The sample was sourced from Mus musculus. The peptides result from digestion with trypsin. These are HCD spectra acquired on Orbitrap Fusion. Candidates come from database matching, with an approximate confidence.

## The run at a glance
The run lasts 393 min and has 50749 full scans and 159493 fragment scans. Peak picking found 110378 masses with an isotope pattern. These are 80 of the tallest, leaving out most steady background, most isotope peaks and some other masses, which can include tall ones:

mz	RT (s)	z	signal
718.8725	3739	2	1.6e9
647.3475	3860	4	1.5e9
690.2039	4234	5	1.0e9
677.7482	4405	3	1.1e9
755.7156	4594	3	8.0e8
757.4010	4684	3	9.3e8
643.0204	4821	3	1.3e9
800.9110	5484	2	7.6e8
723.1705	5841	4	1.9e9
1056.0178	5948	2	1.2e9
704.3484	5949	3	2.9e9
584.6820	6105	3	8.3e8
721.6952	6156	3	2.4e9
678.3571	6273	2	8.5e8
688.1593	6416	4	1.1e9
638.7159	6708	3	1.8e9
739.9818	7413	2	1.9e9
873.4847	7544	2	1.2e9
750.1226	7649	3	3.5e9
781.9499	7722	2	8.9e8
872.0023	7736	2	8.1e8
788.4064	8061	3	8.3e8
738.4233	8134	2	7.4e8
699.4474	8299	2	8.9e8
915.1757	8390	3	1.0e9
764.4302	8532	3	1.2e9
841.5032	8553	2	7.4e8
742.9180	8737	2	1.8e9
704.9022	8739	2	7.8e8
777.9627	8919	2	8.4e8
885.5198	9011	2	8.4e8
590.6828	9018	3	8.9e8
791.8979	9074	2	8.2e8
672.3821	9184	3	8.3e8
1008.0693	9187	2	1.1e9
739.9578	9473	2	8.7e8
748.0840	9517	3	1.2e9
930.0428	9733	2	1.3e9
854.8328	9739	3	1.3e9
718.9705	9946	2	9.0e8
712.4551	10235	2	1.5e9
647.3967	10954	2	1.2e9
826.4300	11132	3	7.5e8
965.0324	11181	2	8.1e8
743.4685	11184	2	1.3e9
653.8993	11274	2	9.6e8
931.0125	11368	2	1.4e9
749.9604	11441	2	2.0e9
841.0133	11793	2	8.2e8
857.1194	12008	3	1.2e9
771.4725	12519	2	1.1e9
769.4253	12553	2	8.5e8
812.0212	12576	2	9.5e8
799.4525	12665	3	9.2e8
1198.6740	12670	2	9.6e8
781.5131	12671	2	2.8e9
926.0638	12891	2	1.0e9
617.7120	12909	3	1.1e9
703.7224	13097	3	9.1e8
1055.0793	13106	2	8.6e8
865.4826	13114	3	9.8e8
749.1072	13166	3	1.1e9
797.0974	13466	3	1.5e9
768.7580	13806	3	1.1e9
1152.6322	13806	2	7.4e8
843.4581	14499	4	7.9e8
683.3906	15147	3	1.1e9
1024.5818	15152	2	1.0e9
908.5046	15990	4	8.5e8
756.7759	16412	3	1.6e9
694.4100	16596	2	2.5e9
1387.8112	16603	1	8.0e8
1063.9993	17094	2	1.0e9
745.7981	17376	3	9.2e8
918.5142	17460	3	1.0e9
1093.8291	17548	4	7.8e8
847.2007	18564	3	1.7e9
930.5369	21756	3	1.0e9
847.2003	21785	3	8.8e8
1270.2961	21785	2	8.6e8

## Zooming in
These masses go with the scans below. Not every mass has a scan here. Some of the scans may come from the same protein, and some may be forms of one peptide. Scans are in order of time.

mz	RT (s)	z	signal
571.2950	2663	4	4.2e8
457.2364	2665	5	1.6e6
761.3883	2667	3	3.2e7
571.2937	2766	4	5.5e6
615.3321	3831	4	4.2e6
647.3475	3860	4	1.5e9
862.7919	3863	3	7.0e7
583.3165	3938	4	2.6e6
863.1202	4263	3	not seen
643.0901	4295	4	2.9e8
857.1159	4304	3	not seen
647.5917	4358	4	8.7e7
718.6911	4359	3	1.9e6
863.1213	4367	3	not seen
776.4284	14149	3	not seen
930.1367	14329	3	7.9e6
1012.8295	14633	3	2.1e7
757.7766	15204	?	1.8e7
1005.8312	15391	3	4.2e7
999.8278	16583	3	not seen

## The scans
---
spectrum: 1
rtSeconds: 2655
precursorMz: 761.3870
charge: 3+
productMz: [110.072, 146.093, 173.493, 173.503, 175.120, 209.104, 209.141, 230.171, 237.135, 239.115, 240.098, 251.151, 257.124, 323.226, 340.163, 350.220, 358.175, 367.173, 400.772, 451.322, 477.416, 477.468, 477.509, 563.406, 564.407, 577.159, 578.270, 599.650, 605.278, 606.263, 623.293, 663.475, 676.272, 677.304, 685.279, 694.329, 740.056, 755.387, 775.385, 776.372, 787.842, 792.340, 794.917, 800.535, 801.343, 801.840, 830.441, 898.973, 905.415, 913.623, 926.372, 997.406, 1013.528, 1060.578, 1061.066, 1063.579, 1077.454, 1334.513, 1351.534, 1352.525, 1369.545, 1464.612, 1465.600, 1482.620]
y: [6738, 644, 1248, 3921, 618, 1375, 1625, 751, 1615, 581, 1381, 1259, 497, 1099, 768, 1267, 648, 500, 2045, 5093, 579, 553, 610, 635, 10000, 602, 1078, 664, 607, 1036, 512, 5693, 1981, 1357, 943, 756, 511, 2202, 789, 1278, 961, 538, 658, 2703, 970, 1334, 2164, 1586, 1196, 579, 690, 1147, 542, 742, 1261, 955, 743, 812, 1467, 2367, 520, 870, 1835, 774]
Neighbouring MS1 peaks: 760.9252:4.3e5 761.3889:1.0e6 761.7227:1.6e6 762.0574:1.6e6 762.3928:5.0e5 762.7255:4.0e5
Ions assigned:
ion	m/z
immonium H	110.072
HA internal	209.104
HV-CO internal	209.141
HV internal	237.135
b2-H2O	239.115
b2-NH3	240.098
IH internal	251.151
b2	257.124
b3-H2O	340.163
IHV internal	350.220
b3	358.175
TQH internal	367.173
y4++	400.772
y1	451.322
y2	564.407
b5-H2O	605.278
b5-NH3	606.263
b5	623.293
y3	663.475
b12-H2O++	676.272
b6-NH3	677.304
b12++	685.279
b6	694.329
precursor-H2O+++	755.387
b7-H2O	775.385
b7-NH3	776.372
y11++	794.917
y4	800.535
b14-H2O++	801.343
b14-NH3++	801.840
y12++	830.441
y13++	898.973
b8-NH3	905.415
y5	913.623
y15++	1013.528
b12-H2O	1351.534
b12-NH3	1352.525
b12	1369.545
b13-H2O	1464.612
b13-NH3	1465.600
Sequences that fit:
1) QQTQHAVEGDC[Carbamidomethyl]DIHVLK[TMTpro] [very high, 99%]
From: Alpha-2-HS-glycoprotein (AHSG, P12763, Bos taurus), a common contaminant

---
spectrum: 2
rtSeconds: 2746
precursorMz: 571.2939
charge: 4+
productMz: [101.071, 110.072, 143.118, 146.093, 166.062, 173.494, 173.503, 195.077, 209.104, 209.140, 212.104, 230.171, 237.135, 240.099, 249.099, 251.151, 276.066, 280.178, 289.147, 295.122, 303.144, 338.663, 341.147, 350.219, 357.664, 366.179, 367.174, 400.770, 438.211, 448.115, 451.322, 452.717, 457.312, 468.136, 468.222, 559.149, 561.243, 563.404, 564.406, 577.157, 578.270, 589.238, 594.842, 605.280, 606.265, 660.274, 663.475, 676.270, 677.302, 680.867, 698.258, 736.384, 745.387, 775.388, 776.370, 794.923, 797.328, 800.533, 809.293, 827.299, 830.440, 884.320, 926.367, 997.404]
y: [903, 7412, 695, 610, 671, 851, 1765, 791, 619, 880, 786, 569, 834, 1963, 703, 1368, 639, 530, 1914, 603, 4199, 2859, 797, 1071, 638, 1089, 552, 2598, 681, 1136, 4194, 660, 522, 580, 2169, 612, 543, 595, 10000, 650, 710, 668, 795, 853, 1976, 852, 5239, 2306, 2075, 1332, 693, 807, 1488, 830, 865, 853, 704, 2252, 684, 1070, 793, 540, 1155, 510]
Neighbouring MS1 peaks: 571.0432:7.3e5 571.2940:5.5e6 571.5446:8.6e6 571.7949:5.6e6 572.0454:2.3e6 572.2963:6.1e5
Same neutral mass as scan 1, at another charge, but 2 min later. Recurring here: that scan's y1, y2, y3, y4, y4++, y11++ and y12++.
Ions assigned:
ion	m/z
a1	101.071
immonium H	110.072
HA internal	209.104
HV-CO internal	209.140
HV internal	237.135
b2-NH3	240.099
IH internal	251.151
DC[Carbamidomethyl] internal	276.066
b5-H2O++	303.144
b6-H2O++	338.663
b3-NH3	341.147
IHV internal	350.219
DIH internal	366.179
TQH internal	367.174
y4++	400.770
TQHA internal	438.211
GDC[Carbamidomethyl]D internal	448.115
y1	451.322
b8-H2O++	452.717
y5++	457.312
b4-H2O	468.222
y2	564.406
y7++	594.842
b5-H2O	605.280
b5-NH3	606.265
y3	663.475
b12-H2O++	676.270
b6-NH3	677.302
y9++	680.867
y10-H2O++	736.384
y10++	745.387
b7-H2O	775.388
b7-NH3	776.370
y11++	794.923
y4	800.533
y12++	830.440
Sequences that fit:
1) QQTQHAVEGDC[Carbamidomethyl]DIHVLK[TMTpro] [very high, 99%]
From: Alpha-2-HS-glycoprotein (AHSG, P12763, Bos taurus), a common contaminant

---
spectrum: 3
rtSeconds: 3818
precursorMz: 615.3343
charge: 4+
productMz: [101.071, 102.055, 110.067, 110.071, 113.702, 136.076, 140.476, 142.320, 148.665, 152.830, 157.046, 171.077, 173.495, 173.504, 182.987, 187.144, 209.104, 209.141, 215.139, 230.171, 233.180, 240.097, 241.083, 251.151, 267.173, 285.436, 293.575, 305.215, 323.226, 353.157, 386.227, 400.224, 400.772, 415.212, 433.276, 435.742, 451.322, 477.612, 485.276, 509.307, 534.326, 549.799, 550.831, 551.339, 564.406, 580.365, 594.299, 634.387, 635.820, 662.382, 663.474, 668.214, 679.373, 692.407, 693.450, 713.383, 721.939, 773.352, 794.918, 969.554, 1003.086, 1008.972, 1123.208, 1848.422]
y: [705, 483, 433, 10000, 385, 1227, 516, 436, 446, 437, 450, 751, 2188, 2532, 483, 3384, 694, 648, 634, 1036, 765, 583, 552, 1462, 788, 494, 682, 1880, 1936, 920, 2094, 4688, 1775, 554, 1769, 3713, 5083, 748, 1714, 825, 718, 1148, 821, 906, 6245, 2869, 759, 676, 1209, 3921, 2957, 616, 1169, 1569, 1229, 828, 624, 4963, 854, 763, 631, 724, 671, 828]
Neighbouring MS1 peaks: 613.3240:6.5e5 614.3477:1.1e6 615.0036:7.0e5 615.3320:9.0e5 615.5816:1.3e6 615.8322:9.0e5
Relative to scan 2, this peptide measures about 176.16 Da heavier. Shared peaks include scan 2's y1, y2, y3, y4++ and y11++.
Ions assigned:
ion	m/z
immonium Q	101.071
immonium E	102.055
immonium H	110.071
HA internal	209.104
IH internal	251.151
y5+++	305.215
b4++	400.224
y4++	400.772
b1	433.276
b5++	435.742
y1	451.322
b6++	485.276
b2	534.326
b7++	549.799
y2	564.406
a3	634.387
b9++	635.820
b3	662.382
y3	663.474
b11++	773.352
y11++	794.918
b6	969.554
Sequences that fit:
1) [TMTpro]-QTQHAVEGDC[Carbamidomethyl]DIHVLK[TMTpro] [high, 90%]
From: Alpha-2-HS-glycoprotein (AHSG, P12763, Bos taurus), a common contaminant

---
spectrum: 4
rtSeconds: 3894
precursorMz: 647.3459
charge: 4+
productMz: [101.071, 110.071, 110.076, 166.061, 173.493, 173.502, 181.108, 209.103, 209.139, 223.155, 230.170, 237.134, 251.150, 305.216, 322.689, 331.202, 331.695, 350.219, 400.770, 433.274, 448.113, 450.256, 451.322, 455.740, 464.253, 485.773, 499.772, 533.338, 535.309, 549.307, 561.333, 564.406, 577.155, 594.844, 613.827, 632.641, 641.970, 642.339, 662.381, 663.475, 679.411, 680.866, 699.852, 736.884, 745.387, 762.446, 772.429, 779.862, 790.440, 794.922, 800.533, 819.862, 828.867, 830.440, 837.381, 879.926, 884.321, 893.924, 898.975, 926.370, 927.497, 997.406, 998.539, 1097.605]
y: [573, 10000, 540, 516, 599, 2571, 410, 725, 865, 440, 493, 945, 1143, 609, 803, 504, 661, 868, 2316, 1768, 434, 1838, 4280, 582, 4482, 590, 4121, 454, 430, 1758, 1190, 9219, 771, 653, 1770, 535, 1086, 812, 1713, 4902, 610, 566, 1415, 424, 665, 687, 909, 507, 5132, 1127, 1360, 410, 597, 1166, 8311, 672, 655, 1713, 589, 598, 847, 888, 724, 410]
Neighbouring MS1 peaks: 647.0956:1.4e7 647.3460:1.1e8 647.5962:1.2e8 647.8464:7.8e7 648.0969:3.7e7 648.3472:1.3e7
Relative to scan 2, the neutral mass is about 304.21 Da heavier. Shared peaks include that scan's y3, y4, y4++, y7++, y9++, y10++, y11++ and y12++.
Ions assigned:
ion	m/z
immonium Q	101.071
immonium H	110.071
HA-CO internal	181.108
HA internal	209.103
HV-CO internal	209.139
IH-CO internal	223.155
HV internal	237.134
IH internal	251.150
intact tag	305.216
IHV internal	350.219
y4++	400.770
b1	433.274
GDC[Carbamidomethyl]D internal	448.113
y1	451.322
b5-NH3++	455.740
b5++	464.253
b6++	499.772
a2	533.338
b7++	549.307
b2	561.333
y2	564.406
y7++	594.844
b8++	613.827
b14+++	641.970
b9++	642.339
b3	662.381
y3	663.475
y9++	680.866
b10++	699.852
y10++	745.387
a4	762.446
b4-H2O	772.429
b11++	779.862
b4	790.440
y11++	794.922
y4	800.533
b12-NH3++	828.867
y12++	830.440
b12++	837.381
b13++	893.924
y13++	898.975
b5	927.497
b6	998.539
b7	1097.605
Sequences that fit:
1) [TMTpro]-QQTQHAVEGDC[Carbamidomethyl]DIHVLK[TMTpro] [very high, 99%]
From: Alpha-2-HS-glycoprotein (AHSG, P12763, Bos taurus), a common contaminant

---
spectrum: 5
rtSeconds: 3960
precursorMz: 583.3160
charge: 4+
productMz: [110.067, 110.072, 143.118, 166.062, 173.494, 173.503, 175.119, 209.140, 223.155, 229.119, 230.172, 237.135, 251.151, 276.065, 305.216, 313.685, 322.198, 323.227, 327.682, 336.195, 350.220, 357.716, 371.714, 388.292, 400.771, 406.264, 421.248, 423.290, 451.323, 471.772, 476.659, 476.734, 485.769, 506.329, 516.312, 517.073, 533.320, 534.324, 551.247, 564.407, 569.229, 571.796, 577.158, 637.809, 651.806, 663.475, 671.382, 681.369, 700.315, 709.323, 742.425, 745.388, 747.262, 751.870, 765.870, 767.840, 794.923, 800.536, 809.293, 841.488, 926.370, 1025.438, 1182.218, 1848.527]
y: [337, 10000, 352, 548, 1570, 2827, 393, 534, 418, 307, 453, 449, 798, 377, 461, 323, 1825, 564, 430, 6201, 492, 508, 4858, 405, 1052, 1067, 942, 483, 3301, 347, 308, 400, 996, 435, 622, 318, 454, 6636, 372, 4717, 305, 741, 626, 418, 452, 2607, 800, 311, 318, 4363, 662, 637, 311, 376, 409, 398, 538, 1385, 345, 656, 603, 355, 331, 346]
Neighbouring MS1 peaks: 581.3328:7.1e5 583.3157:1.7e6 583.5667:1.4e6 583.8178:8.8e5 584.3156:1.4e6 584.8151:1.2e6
Against scan 2, this peptide measures about 48.09 Da heavier. Recurring here: scan 2's y1, y2, y3, y4, y4++, y10++ and y11++.
Ions assigned:
ion	m/z
immonium H	110.072
HV-CO internal	209.140
IH-CO internal	223.155
VE internal	229.119
HV internal	237.135
IH internal	251.151
DC[Carbamidomethyl] internal	276.065
intact tag	305.216
b3-NH3++	327.682
b3++	336.195
IHV internal	350.220
b4++	371.714
y4++	400.771
b1	406.264
b5++	421.248
y1	451.323
b6++	485.769
a2	506.329
b2-H2O	516.312
b2	534.324
y2	564.407
b8++	571.796
b9++	651.806
y3	663.475
b3	671.382
b10-H2O++	700.315
b10++	709.323
b4	742.425
y10++	745.388
b11++	765.870
y11++	794.923
y4	800.536
b5	841.488
Sequences that fit:
1) [TMTpro]-TQHAVEGDC[Carbamidomethyl]DIHVLK[TMTpro] [very high, 99%]
From: Alpha-2-HS-glycoprotein (AHSG, P12763, Bos taurus), a common contaminant

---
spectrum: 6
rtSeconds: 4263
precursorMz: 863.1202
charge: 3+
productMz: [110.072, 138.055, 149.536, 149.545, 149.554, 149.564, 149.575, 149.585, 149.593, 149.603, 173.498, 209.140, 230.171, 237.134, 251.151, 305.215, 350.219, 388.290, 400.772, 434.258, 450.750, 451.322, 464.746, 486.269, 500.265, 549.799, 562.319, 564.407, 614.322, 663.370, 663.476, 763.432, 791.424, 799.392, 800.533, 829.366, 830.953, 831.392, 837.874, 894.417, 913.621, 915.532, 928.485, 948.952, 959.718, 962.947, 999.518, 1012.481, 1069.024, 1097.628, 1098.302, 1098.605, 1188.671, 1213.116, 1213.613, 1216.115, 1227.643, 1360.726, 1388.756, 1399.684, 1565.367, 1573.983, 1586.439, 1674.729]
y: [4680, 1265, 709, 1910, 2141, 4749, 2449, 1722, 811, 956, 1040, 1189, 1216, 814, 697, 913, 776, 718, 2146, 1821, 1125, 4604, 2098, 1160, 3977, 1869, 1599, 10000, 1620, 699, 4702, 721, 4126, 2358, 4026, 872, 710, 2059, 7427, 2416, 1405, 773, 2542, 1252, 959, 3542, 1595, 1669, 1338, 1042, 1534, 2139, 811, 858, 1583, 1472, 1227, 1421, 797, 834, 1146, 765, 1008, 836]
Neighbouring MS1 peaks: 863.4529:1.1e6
Against scan 4, this peptide measures about 0.98 Da heavier. The peaks in common include that scan's y1, y2, y3, y4 and y4++. Moved by the same mass: scan 4's b1 to 434.258, b2 to 562.319, b3 to 663.370, b4 to 791.424, b5 to 928.485.
Ions assigned:
ion	m/z
immonium H	110.072
HV-CO internal	209.140
HV internal	237.134
IH internal	251.151
intact tag	305.215
IHV internal	350.219
y4++	400.772
b1	434.258
y1	451.322
b5++	464.746
b6++	500.265
b7++	549.799
b2	562.319
y2	564.407
b8++	614.322
b3	663.370
y3	663.476
a4	763.432
b4	791.424
y4	800.533
b12-NH3++	829.366
b12++	837.874
b13++	894.417
y5	913.621
b5	928.485
b14++	962.947
b6	999.518
b15++	1012.481
b16++	1069.024
y7	1188.671
b8	1227.643
y9	1360.726
b10	1399.684
b12	1674.729
Sequences that fit:
1) [TMTpro]-Q[Deamidated]QTQHAVEGDC[Carbamidomethyl]DIHVLK[TMTpro] [high, 95%]
From: Alpha-2-HS-glycoprotein (AHSG, P12763, Bos taurus), a common contaminant

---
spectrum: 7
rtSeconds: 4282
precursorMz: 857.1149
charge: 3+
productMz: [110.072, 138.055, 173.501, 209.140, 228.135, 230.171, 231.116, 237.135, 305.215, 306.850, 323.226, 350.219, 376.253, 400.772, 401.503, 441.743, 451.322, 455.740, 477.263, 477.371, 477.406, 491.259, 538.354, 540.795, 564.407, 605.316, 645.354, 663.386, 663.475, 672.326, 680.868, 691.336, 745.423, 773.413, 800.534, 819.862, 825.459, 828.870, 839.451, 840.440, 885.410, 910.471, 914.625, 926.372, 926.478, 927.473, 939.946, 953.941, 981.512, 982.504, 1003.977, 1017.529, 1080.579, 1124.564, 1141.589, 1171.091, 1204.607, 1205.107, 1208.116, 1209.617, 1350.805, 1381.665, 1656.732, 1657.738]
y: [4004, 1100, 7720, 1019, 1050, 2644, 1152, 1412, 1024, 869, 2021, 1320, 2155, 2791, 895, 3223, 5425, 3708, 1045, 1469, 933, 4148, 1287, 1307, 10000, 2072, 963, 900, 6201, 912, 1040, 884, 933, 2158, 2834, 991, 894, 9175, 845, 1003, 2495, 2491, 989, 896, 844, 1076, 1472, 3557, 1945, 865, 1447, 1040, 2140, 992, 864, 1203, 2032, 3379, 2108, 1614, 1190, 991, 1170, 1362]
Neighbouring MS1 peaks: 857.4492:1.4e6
Ions assigned:
ion	m/z
immonium H	110.072
HV-CO internal	209.140
HV internal	237.135
intact tag	305.215
IHV internal	350.219
y4++	400.772
y1	451.322
b5++	455.740
b6++	491.259
b7++	540.795
y2	564.407
b8++	605.316
b3	645.354
y3	663.475
y9++	680.868
b10++	691.336
a4	745.423
b4	773.413
y4	800.534
b12-H2O++	819.862
b12++	828.870
b13++	885.410
b5	910.471
b14++	953.941
b6	981.512
b7	1080.579
b8	1209.617
b10	1381.665
b12	1656.732
b12 M+1	1657.738
Sequences that fit:
1) [TMTpro]-Q[Ammonia-loss]QTQHAVEGDC[Carbamidomethyl]DIHVLK[TMTpro] [very low, 30%]
2) [TMTpro]-QQ[Ammonia-loss]TQHAVEGDC[Carbamidomethyl]DIHVLK[TMTpro] [very low, 30%]
3) [TMTpro]-QQTQ[Ammonia-loss]HAVEGDC[Carbamidomethyl]DIHVLK[TMTpro] [very low, 10%]
From: Alpha-2-HS-glycoprotein (AHSG, P12763, Bos taurus), a common contaminant, if the peptide is right

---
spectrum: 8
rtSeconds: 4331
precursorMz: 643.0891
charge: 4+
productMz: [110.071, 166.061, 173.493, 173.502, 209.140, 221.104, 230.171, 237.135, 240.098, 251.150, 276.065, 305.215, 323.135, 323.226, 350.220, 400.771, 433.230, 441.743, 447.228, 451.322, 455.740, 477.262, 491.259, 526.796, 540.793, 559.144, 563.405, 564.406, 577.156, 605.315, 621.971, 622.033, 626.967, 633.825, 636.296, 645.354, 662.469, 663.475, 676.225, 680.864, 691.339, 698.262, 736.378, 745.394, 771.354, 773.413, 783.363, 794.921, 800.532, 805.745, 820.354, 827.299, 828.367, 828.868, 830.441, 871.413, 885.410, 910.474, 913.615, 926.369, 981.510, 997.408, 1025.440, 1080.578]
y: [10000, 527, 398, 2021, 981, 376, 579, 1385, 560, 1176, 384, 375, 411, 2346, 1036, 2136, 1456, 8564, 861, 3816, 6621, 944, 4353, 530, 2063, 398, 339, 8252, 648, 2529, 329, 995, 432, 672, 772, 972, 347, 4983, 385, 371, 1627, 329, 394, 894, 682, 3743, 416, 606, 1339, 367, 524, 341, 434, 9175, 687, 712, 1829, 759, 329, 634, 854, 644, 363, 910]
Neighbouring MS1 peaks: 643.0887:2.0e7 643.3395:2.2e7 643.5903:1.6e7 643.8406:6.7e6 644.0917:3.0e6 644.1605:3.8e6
Ions assigned:
ion	m/z
immonium H	110.071
HV-CO internal	209.140
HV internal	237.135
IH internal	251.150
DC[Carbamidomethyl] internal	276.065
y5+++	305.215
IHV internal	350.220
y4++	400.771
b5-NH3++	447.228
y1	451.322
b5++	455.740
b6++	491.259
b7++	540.793
y2	564.406
b8++	605.315
b9++	633.825
b14+++	636.296
b3	645.354
y3	663.475
y9++	680.864
b10++	691.339
y10-H2O++	736.378
y10++	745.394
b11++	771.354
b4	773.413
y11++	794.921
y4	800.532
b12-NH3++	820.354
b12++	828.868
y12++	830.441
b13++	885.410
b5	910.474
y5	913.615
b6	981.510
b7	1080.578
Sequences that fit:
1) [TMTpro]-Q[Ammonia-loss]QTQHAVEGDC[Carbamidomethyl]DIHVLK[TMTpro] [very low, 30%]
2) [TMTpro]-QQ[Ammonia-loss]TQHAVEGDC[Carbamidomethyl]DIHVLK[TMTpro] [very low, 30%]
3) [TMTpro]-QQTQ[Ammonia-loss]HAVEGDC[Carbamidomethyl]DIHVLK[TMTpro] [very low, 10%]
From: Alpha-2-HS-glycoprotein (AHSG, P12763, Bos taurus), a common contaminant, if the peptide is right

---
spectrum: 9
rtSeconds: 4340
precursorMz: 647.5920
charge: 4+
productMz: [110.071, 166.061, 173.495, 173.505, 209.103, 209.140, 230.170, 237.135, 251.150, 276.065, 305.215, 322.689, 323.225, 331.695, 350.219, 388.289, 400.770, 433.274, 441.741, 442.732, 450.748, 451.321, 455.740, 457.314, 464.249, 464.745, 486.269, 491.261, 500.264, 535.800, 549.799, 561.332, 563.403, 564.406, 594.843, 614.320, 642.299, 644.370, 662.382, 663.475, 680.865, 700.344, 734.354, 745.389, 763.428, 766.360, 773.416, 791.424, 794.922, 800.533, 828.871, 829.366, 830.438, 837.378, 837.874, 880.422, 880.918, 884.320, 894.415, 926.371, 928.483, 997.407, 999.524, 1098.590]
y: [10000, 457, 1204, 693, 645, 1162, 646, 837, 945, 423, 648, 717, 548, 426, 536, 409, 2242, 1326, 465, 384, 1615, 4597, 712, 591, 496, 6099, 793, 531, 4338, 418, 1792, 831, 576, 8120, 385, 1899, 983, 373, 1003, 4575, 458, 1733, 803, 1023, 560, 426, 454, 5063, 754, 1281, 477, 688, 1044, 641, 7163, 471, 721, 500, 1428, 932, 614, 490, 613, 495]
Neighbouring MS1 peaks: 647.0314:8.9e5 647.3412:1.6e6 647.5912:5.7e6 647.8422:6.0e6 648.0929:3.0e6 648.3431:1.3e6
The same neutral mass as scan 6, in a different charge state. A modification may sit on another residue here, which would move the fragments between the two sites. The peaks in common include scan 6's b8++, b12++, b13++, y1, y2, y3, y4 and y4++.
Ions assigned:
ion	m/z
immonium H	110.071
HA internal	209.103
HV-CO internal	209.140
HV internal	237.135
IH internal	251.150
DC[Carbamidomethyl] internal	276.065
intact tag	305.215
IHV internal	350.219
y4++	400.770
b1	433.274
y1	451.321
b5-H2O++	455.740
y5++	457.314
b5++	464.745
b6-H2O++	491.261
b6++	500.264
b7++	549.799
b2	561.332
y2	564.406
y7++	594.843
b8++	614.320
b14+++	642.299
b3-H2O	644.370
b3	662.382
y3	663.475
y9++	680.865
b10++	700.344
y10++	745.389
a4	763.428
b4-H2O	773.416
b4	791.424
y11++	794.922
y4	800.533
b12-H2O++	828.871
b12-NH3++	829.366
y12++	830.438
b12++	837.874
b13++	894.415
b5	928.483
b6	999.524
b7	1098.590
Sequences that fit:
1) [TMTpro]-QQTQ[Deamidated]HAVEGDC[Carbamidomethyl]DIHVLK[TMTpro] [very high, 99%]
From: Alpha-2-HS-glycoprotein (AHSG, P12763, Bos taurus), a common contaminant

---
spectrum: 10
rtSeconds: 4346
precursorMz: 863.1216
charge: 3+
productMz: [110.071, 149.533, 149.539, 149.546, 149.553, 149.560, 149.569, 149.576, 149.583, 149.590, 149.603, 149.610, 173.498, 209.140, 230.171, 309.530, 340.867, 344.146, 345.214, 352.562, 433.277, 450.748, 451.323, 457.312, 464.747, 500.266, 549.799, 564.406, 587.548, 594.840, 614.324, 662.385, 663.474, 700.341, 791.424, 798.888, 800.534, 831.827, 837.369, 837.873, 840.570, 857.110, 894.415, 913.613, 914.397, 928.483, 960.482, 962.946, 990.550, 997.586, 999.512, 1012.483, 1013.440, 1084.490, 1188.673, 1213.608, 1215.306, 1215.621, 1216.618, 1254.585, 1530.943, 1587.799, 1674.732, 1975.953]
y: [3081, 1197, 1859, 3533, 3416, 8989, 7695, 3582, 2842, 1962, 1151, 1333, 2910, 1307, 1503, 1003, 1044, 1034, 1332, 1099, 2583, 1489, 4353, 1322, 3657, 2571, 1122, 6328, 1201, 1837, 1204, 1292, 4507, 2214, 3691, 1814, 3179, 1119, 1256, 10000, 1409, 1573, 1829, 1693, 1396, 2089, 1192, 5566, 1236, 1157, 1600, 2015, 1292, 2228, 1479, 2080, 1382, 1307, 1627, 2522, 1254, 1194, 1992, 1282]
The same neutral mass as scan 9, at another charge and at about the same time. Shared peaks include scan 9's b12++, b13++, y1, y2, y3, y4, y5++ and y7++.
Ions assigned:
ion	m/z
immonium H	110.071
b1	433.277
y1	451.323
y5++	457.312
b5++	464.747
b6++	500.266
b7++	549.799
y2	564.406
y7++	594.840
b8++	614.324
b3	662.385
y3	663.474
b10++	700.341
b4	791.424
y4	800.534
b12++	837.873
precursor-H2O+++	857.110
b13++	894.415
y5	913.613
b5	928.483
b14++	962.946
b6	999.512
b15++	1012.483
y7	1188.673
b12	1674.732
Sequences that fit:
1) [TMTpro]-QQTQ[Deamidated]HAVEGDC[Carbamidomethyl]DIHVLK[TMTpro] [high, 95%]
From: Alpha-2-HS-glycoprotein (AHSG, P12763, Bos taurus), a common contaminant

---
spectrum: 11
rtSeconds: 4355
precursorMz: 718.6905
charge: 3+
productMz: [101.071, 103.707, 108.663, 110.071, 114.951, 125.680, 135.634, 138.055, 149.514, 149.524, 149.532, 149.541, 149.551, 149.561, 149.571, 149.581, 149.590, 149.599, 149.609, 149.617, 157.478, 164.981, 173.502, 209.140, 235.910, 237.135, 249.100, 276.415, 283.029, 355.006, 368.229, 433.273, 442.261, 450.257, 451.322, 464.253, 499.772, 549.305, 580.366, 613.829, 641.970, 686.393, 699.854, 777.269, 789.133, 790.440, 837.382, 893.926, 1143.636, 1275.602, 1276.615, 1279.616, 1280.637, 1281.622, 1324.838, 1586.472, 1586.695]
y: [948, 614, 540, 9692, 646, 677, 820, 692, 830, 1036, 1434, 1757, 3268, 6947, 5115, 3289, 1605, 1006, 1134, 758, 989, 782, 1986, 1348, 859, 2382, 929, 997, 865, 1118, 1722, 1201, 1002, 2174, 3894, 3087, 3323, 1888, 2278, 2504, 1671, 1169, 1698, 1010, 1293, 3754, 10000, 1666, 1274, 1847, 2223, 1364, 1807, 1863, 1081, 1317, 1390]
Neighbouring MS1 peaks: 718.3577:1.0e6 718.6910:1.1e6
Against scan 4, this peptide measures about 432.30 Da lighter. Recurring here: that scan's b4, b5++, b6++, b7++, b8++, b10++, b12++ and b13++. Shifted by that mass: scan 4's y4 to 368.229 (y3 here).
Ions assigned:
ion	m/z
immonium Q	101.071
immonium H	110.071
y3	368.229
b1	433.273
b5++	464.253
b6++	499.772
b7++	549.305
b8++	613.829
b10++	699.854
b4	790.440
b12++	837.382
b13++	893.926
Sequences that fit:
1) [TMTpro]-QQTQHAVEGDC[Carbamidomethyl]DIHVL [very high, 99%]
From: Alpha-2-HS-glycoprotein (AHSG, P12763, Bos taurus), a common contaminant

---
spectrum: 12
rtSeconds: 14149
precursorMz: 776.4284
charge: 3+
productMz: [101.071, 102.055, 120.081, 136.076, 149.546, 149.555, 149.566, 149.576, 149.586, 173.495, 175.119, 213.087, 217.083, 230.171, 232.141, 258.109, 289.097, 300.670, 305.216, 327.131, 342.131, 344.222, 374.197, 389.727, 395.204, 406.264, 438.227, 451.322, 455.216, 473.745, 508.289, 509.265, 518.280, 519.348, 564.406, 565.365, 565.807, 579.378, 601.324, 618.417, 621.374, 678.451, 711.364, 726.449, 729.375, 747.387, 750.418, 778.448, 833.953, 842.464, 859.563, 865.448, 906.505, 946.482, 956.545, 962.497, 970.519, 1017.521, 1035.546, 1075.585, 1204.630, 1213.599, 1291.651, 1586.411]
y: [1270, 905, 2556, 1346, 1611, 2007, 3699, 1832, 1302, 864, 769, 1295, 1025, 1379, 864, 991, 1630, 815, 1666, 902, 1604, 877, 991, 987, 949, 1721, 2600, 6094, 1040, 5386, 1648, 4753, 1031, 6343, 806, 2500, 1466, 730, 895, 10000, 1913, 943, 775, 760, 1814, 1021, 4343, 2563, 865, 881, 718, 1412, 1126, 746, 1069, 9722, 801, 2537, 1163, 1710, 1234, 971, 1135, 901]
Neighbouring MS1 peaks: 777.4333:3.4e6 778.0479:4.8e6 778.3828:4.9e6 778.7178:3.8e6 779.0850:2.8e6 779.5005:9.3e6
Ions assigned:
ion	m/z
immonium Q	101.071
immonium E	102.055
immonium Y	136.076
intact tag	305.216
y1	451.322
y2	565.365
y3	678.451
b4-H2O	729.375
b4	747.387
b6	946.482
y5	956.545
b7	1017.521
Sequences that fit:
1) [TMTpro]-PDTEQAALAAVDYINK[TMTpro] [high, 90%]
From: Alpha-2-HS-glycoprotein (AHSG, P12763, Bos taurus), a common contaminant

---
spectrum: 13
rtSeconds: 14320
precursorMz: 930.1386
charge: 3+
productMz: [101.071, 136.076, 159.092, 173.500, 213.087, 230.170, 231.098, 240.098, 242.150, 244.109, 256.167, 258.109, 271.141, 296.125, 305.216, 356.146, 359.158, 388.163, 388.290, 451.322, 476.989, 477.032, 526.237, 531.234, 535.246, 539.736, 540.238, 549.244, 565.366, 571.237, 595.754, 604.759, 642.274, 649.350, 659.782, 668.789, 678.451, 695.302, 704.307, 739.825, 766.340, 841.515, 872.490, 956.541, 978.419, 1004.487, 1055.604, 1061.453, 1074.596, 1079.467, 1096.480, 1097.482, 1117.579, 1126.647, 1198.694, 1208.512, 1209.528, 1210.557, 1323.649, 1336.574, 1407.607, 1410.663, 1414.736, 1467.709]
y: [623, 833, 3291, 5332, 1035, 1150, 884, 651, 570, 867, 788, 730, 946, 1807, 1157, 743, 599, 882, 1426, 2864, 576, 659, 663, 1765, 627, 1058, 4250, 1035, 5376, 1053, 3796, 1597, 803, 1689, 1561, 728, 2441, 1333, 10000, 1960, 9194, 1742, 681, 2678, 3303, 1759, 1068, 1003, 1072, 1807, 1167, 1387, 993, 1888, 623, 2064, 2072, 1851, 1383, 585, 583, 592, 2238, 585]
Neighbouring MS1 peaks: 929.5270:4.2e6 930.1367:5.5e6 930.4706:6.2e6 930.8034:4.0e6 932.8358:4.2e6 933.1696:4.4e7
Against scan 12, this peptide measures about 461.13 Da heavier. Shared peaks include scan 12's y1, y2, y3 and y5. Moved by the same mass: that scan's b4 to 1208.512 (b8 here), b6 to 1407.607 (b10 here).
Ions assigned:
ion	m/z
immonium Q	101.071
immonium Y	136.076
AAV internal	242.150
AAL internal	256.167
QAA internal	271.141
intact tag	305.216
TEQ internal	359.158
y1	451.322
y2	565.366
PDTEQ internal	571.237
PDTEQA internal	642.274
y3	678.451
b4	766.340
y4	841.515
y5	956.541
b6	978.419
y6	1055.604
b7-H2O	1061.453
b7	1079.467
y7	1126.647
b8	1208.512
b9	1336.574
b10	1407.607
Sequences that fit:
1) [TMTpro]-AC[Carbamidomethyl]DDPDTEQAALAAVDYINK[TMTpro] [very high, 99%]
From: Alpha-2-HS-glycoprotein (AHSG, P12763, Bos taurus), a common contaminant

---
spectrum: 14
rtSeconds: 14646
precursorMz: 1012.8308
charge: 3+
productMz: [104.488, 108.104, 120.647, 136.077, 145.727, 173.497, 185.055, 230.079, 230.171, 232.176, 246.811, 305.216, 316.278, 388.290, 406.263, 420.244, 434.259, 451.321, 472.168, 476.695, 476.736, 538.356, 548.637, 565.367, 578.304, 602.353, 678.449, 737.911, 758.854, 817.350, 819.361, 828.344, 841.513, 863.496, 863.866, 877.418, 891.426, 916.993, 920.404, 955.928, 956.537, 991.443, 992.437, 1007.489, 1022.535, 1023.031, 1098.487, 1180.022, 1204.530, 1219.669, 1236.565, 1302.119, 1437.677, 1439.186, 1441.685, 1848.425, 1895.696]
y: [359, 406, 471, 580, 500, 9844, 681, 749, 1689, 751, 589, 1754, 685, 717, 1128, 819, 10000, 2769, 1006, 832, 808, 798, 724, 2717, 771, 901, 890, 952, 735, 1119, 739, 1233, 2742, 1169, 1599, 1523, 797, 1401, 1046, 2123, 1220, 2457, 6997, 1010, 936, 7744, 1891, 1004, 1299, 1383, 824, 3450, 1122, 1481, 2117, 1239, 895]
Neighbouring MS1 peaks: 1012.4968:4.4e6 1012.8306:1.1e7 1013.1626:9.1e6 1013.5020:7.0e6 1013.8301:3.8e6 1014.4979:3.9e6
Ions assigned: -
Sequences that fit: no reliable match

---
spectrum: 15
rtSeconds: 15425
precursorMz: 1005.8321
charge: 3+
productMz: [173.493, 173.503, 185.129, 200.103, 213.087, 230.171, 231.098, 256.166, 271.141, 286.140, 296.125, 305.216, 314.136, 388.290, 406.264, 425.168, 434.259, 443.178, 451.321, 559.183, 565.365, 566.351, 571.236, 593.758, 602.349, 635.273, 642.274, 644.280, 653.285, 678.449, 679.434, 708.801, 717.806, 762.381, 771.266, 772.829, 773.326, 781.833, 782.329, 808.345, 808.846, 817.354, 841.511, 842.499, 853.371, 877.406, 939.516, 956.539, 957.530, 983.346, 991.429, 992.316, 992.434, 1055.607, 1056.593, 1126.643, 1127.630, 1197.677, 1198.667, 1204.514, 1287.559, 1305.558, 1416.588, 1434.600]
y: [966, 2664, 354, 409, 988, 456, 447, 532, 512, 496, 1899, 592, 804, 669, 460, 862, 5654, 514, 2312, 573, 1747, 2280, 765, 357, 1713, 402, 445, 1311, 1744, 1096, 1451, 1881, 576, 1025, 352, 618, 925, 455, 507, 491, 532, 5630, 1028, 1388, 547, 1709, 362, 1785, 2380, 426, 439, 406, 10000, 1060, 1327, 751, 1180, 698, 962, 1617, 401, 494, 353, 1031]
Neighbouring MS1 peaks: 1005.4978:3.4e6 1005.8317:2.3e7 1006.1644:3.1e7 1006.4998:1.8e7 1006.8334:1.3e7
Ions assigned:
ion	m/z
AL internal	185.129
QA internal	200.103
DP internal	213.087
TE internal	231.098
AAL internal	256.166
QAA internal	271.141
AVD internal	286.140
PDT-H2O internal	296.125
intact tag	305.216
PDT internal	314.136
a1	406.264
b1	434.259
PDTE internal	443.178
y1	451.321
PAC[Carbamidomethyl]DD internal	559.183
y2	566.351
PDTEQ internal	571.236
b3	602.349
PDTEQA internal	642.274
y3	679.434
b4	762.381
y4	842.499
b5	877.406
y5-H2O	939.516
y5	957.530
b6	992.434
y6	1056.593
y7	1127.630
y8	1198.667
b8	1204.514
b9-H2O	1287.559
b9	1305.558
b10-H2O	1416.588
b10	1434.600
Sequences that fit:
1) [TMTpro]-EPAC[Carbamidomethyl]DDPDTEQAALAAVDYIN[Deamidated]K[TMTpro] [moderate, 80%]
2) [TMTpro]-EPAC[Carbamidomethyl]DDPDTEQAALAAVDYINK[TMTpro] isolated at M+1 [very low, 10%]
From: Alpha-2-HS-glycoprotein (AHSG, P12763, Bos taurus), a common contaminant

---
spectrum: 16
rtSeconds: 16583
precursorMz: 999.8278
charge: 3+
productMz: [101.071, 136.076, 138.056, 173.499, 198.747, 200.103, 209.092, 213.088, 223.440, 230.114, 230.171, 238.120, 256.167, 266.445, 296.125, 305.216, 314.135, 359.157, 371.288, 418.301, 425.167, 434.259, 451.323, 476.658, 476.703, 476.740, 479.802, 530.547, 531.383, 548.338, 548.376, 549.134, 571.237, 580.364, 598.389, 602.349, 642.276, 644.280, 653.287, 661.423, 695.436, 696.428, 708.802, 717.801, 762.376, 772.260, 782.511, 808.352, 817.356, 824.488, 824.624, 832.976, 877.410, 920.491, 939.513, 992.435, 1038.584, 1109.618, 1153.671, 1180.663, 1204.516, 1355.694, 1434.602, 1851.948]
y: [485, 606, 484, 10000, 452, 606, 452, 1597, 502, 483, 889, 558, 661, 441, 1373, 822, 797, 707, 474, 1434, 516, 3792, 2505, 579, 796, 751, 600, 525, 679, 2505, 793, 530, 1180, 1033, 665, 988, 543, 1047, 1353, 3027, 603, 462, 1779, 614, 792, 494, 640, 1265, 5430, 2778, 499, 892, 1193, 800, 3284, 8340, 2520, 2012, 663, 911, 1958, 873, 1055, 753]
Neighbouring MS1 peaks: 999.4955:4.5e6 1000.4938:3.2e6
Ions assigned:
ion	m/z
immonium Q	101.071
immonium Y	136.076
QA internal	200.103
DP internal	213.088
AAL internal	256.167
PDT-H2O internal	296.125
intact tag	305.216
PDT internal	314.135
TEQ internal	359.157
b1	434.259
y1	451.323
y2	548.338
PDTEQ internal	571.237
b3	602.349
PDTEQA internal	642.276
y3	661.423
b4	762.376
y4	824.488
b5	877.410
y5	939.513
b6	992.435
y6	1038.584
y7	1109.618
y8	1180.663
b8	1204.516
b10	1434.602
Sequences that fit:
1) [TMTpro]-EPAC[Carbamidomethyl]DDPDTEQAALAAVDYIN[Ammonia-loss]K[TMTpro] [moderate, 75%]
From: Alpha-2-HS-glycoprotein (AHSG, P12763, Bos taurus), a common contaminant, if the peptide is right

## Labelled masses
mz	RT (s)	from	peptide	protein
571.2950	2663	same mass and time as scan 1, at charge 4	QQTQHAVEGDC[Carbamidomethyl]DIHVLK[TMTpro]	AHSG of Bos taurus, a contaminant
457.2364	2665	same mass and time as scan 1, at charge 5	QQTQHAVEGDC[Carbamidomethyl]DIHVLK[TMTpro]	AHSG of Bos taurus, a contaminant
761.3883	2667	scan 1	QQTQHAVEGDC[Carbamidomethyl]DIHVLK[TMTpro]	AHSG of Bos taurus, a contaminant
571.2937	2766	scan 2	QQTQHAVEGDC[Carbamidomethyl]DIHVLK[TMTpro]	AHSG of Bos taurus, a contaminant
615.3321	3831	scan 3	[TMTpro]-QTQHAVEGDC[Carbamidomethyl]DIHVLK[TMTpro]	AHSG of Bos taurus, a contaminant
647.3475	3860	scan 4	[TMTpro]-QQTQHAVEGDC[Carbamidomethyl]DIHVLK[TMTpro]	AHSG of Bos taurus, a contaminant
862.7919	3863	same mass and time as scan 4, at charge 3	[TMTpro]-QQTQHAVEGDC[Carbamidomethyl]DIHVLK[TMTpro]	AHSG of Bos taurus, a contaminant
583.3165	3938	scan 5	[TMTpro]-TQHAVEGDC[Carbamidomethyl]DIHVLK[TMTpro]	AHSG of Bos taurus, a contaminant
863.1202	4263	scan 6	[TMTpro]-Q[Deamidated]QTQHAVEGDC[Carbamidomethyl]DIHVLK[TMTpro]	AHSG of Bos taurus, a contaminant
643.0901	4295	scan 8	[TMTpro]-Q[Ammonia-loss]QTQHAVEGDC[Carbamidomethyl]DIHVLK[TMTpro] (only a guess)	AHSG of Bos taurus, a contaminant, if the peptide is right
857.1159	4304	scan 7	[TMTpro]-Q[Ammonia-loss]QTQHAVEGDC[Carbamidomethyl]DIHVLK[TMTpro] (only a guess)	AHSG of Bos taurus, a contaminant, if the peptide is right
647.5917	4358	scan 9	[TMTpro]-QQTQ[Deamidated]HAVEGDC[Carbamidomethyl]DIHVLK[TMTpro]	AHSG of Bos taurus, a contaminant
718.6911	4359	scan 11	[TMTpro]-QQTQHAVEGDC[Carbamidomethyl]DIHVL	AHSG of Bos taurus, a contaminant
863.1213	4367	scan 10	[TMTpro]-QQTQ[Deamidated]HAVEGDC[Carbamidomethyl]DIHVLK[TMTpro]	AHSG of Bos taurus, a contaminant
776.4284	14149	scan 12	[TMTpro]-PDTEQAALAAVDYINK[TMTpro]	AHSG of Bos taurus, a contaminant
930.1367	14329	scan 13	[TMTpro]-AC[Carbamidomethyl]DDPDTEQAALAAVDYINK[TMTpro]	AHSG of Bos taurus, a contaminant
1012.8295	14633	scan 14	unassigned	-
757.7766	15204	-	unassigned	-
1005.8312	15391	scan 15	[TMTpro]-EPAC[Carbamidomethyl]DDPDTEQAALAAVDYIN[Deamidated]K[TMTpro] (uncertain)	AHSG of Bos taurus, a contaminant
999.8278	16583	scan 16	[TMTpro]-EPAC[Carbamidomethyl]DDPDTEQAALAAVDYIN[Ammonia-loss]K[TMTpro] (uncertain)	AHSG of Bos taurus, a contaminant, if the peptide is right

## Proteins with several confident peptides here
- Scans 1, 2, 3, 4, 5, 6, 9, 10, 11, 12, 13 and 15: 7 peptides of Alpha-2-HS-glycoprotein (AHSG, P12763, Bos taurus), a common contaminant. These scans cover residues 29-50 and 104-120 of its 359 residues. Scans 7, 8 and 16 may belong here too.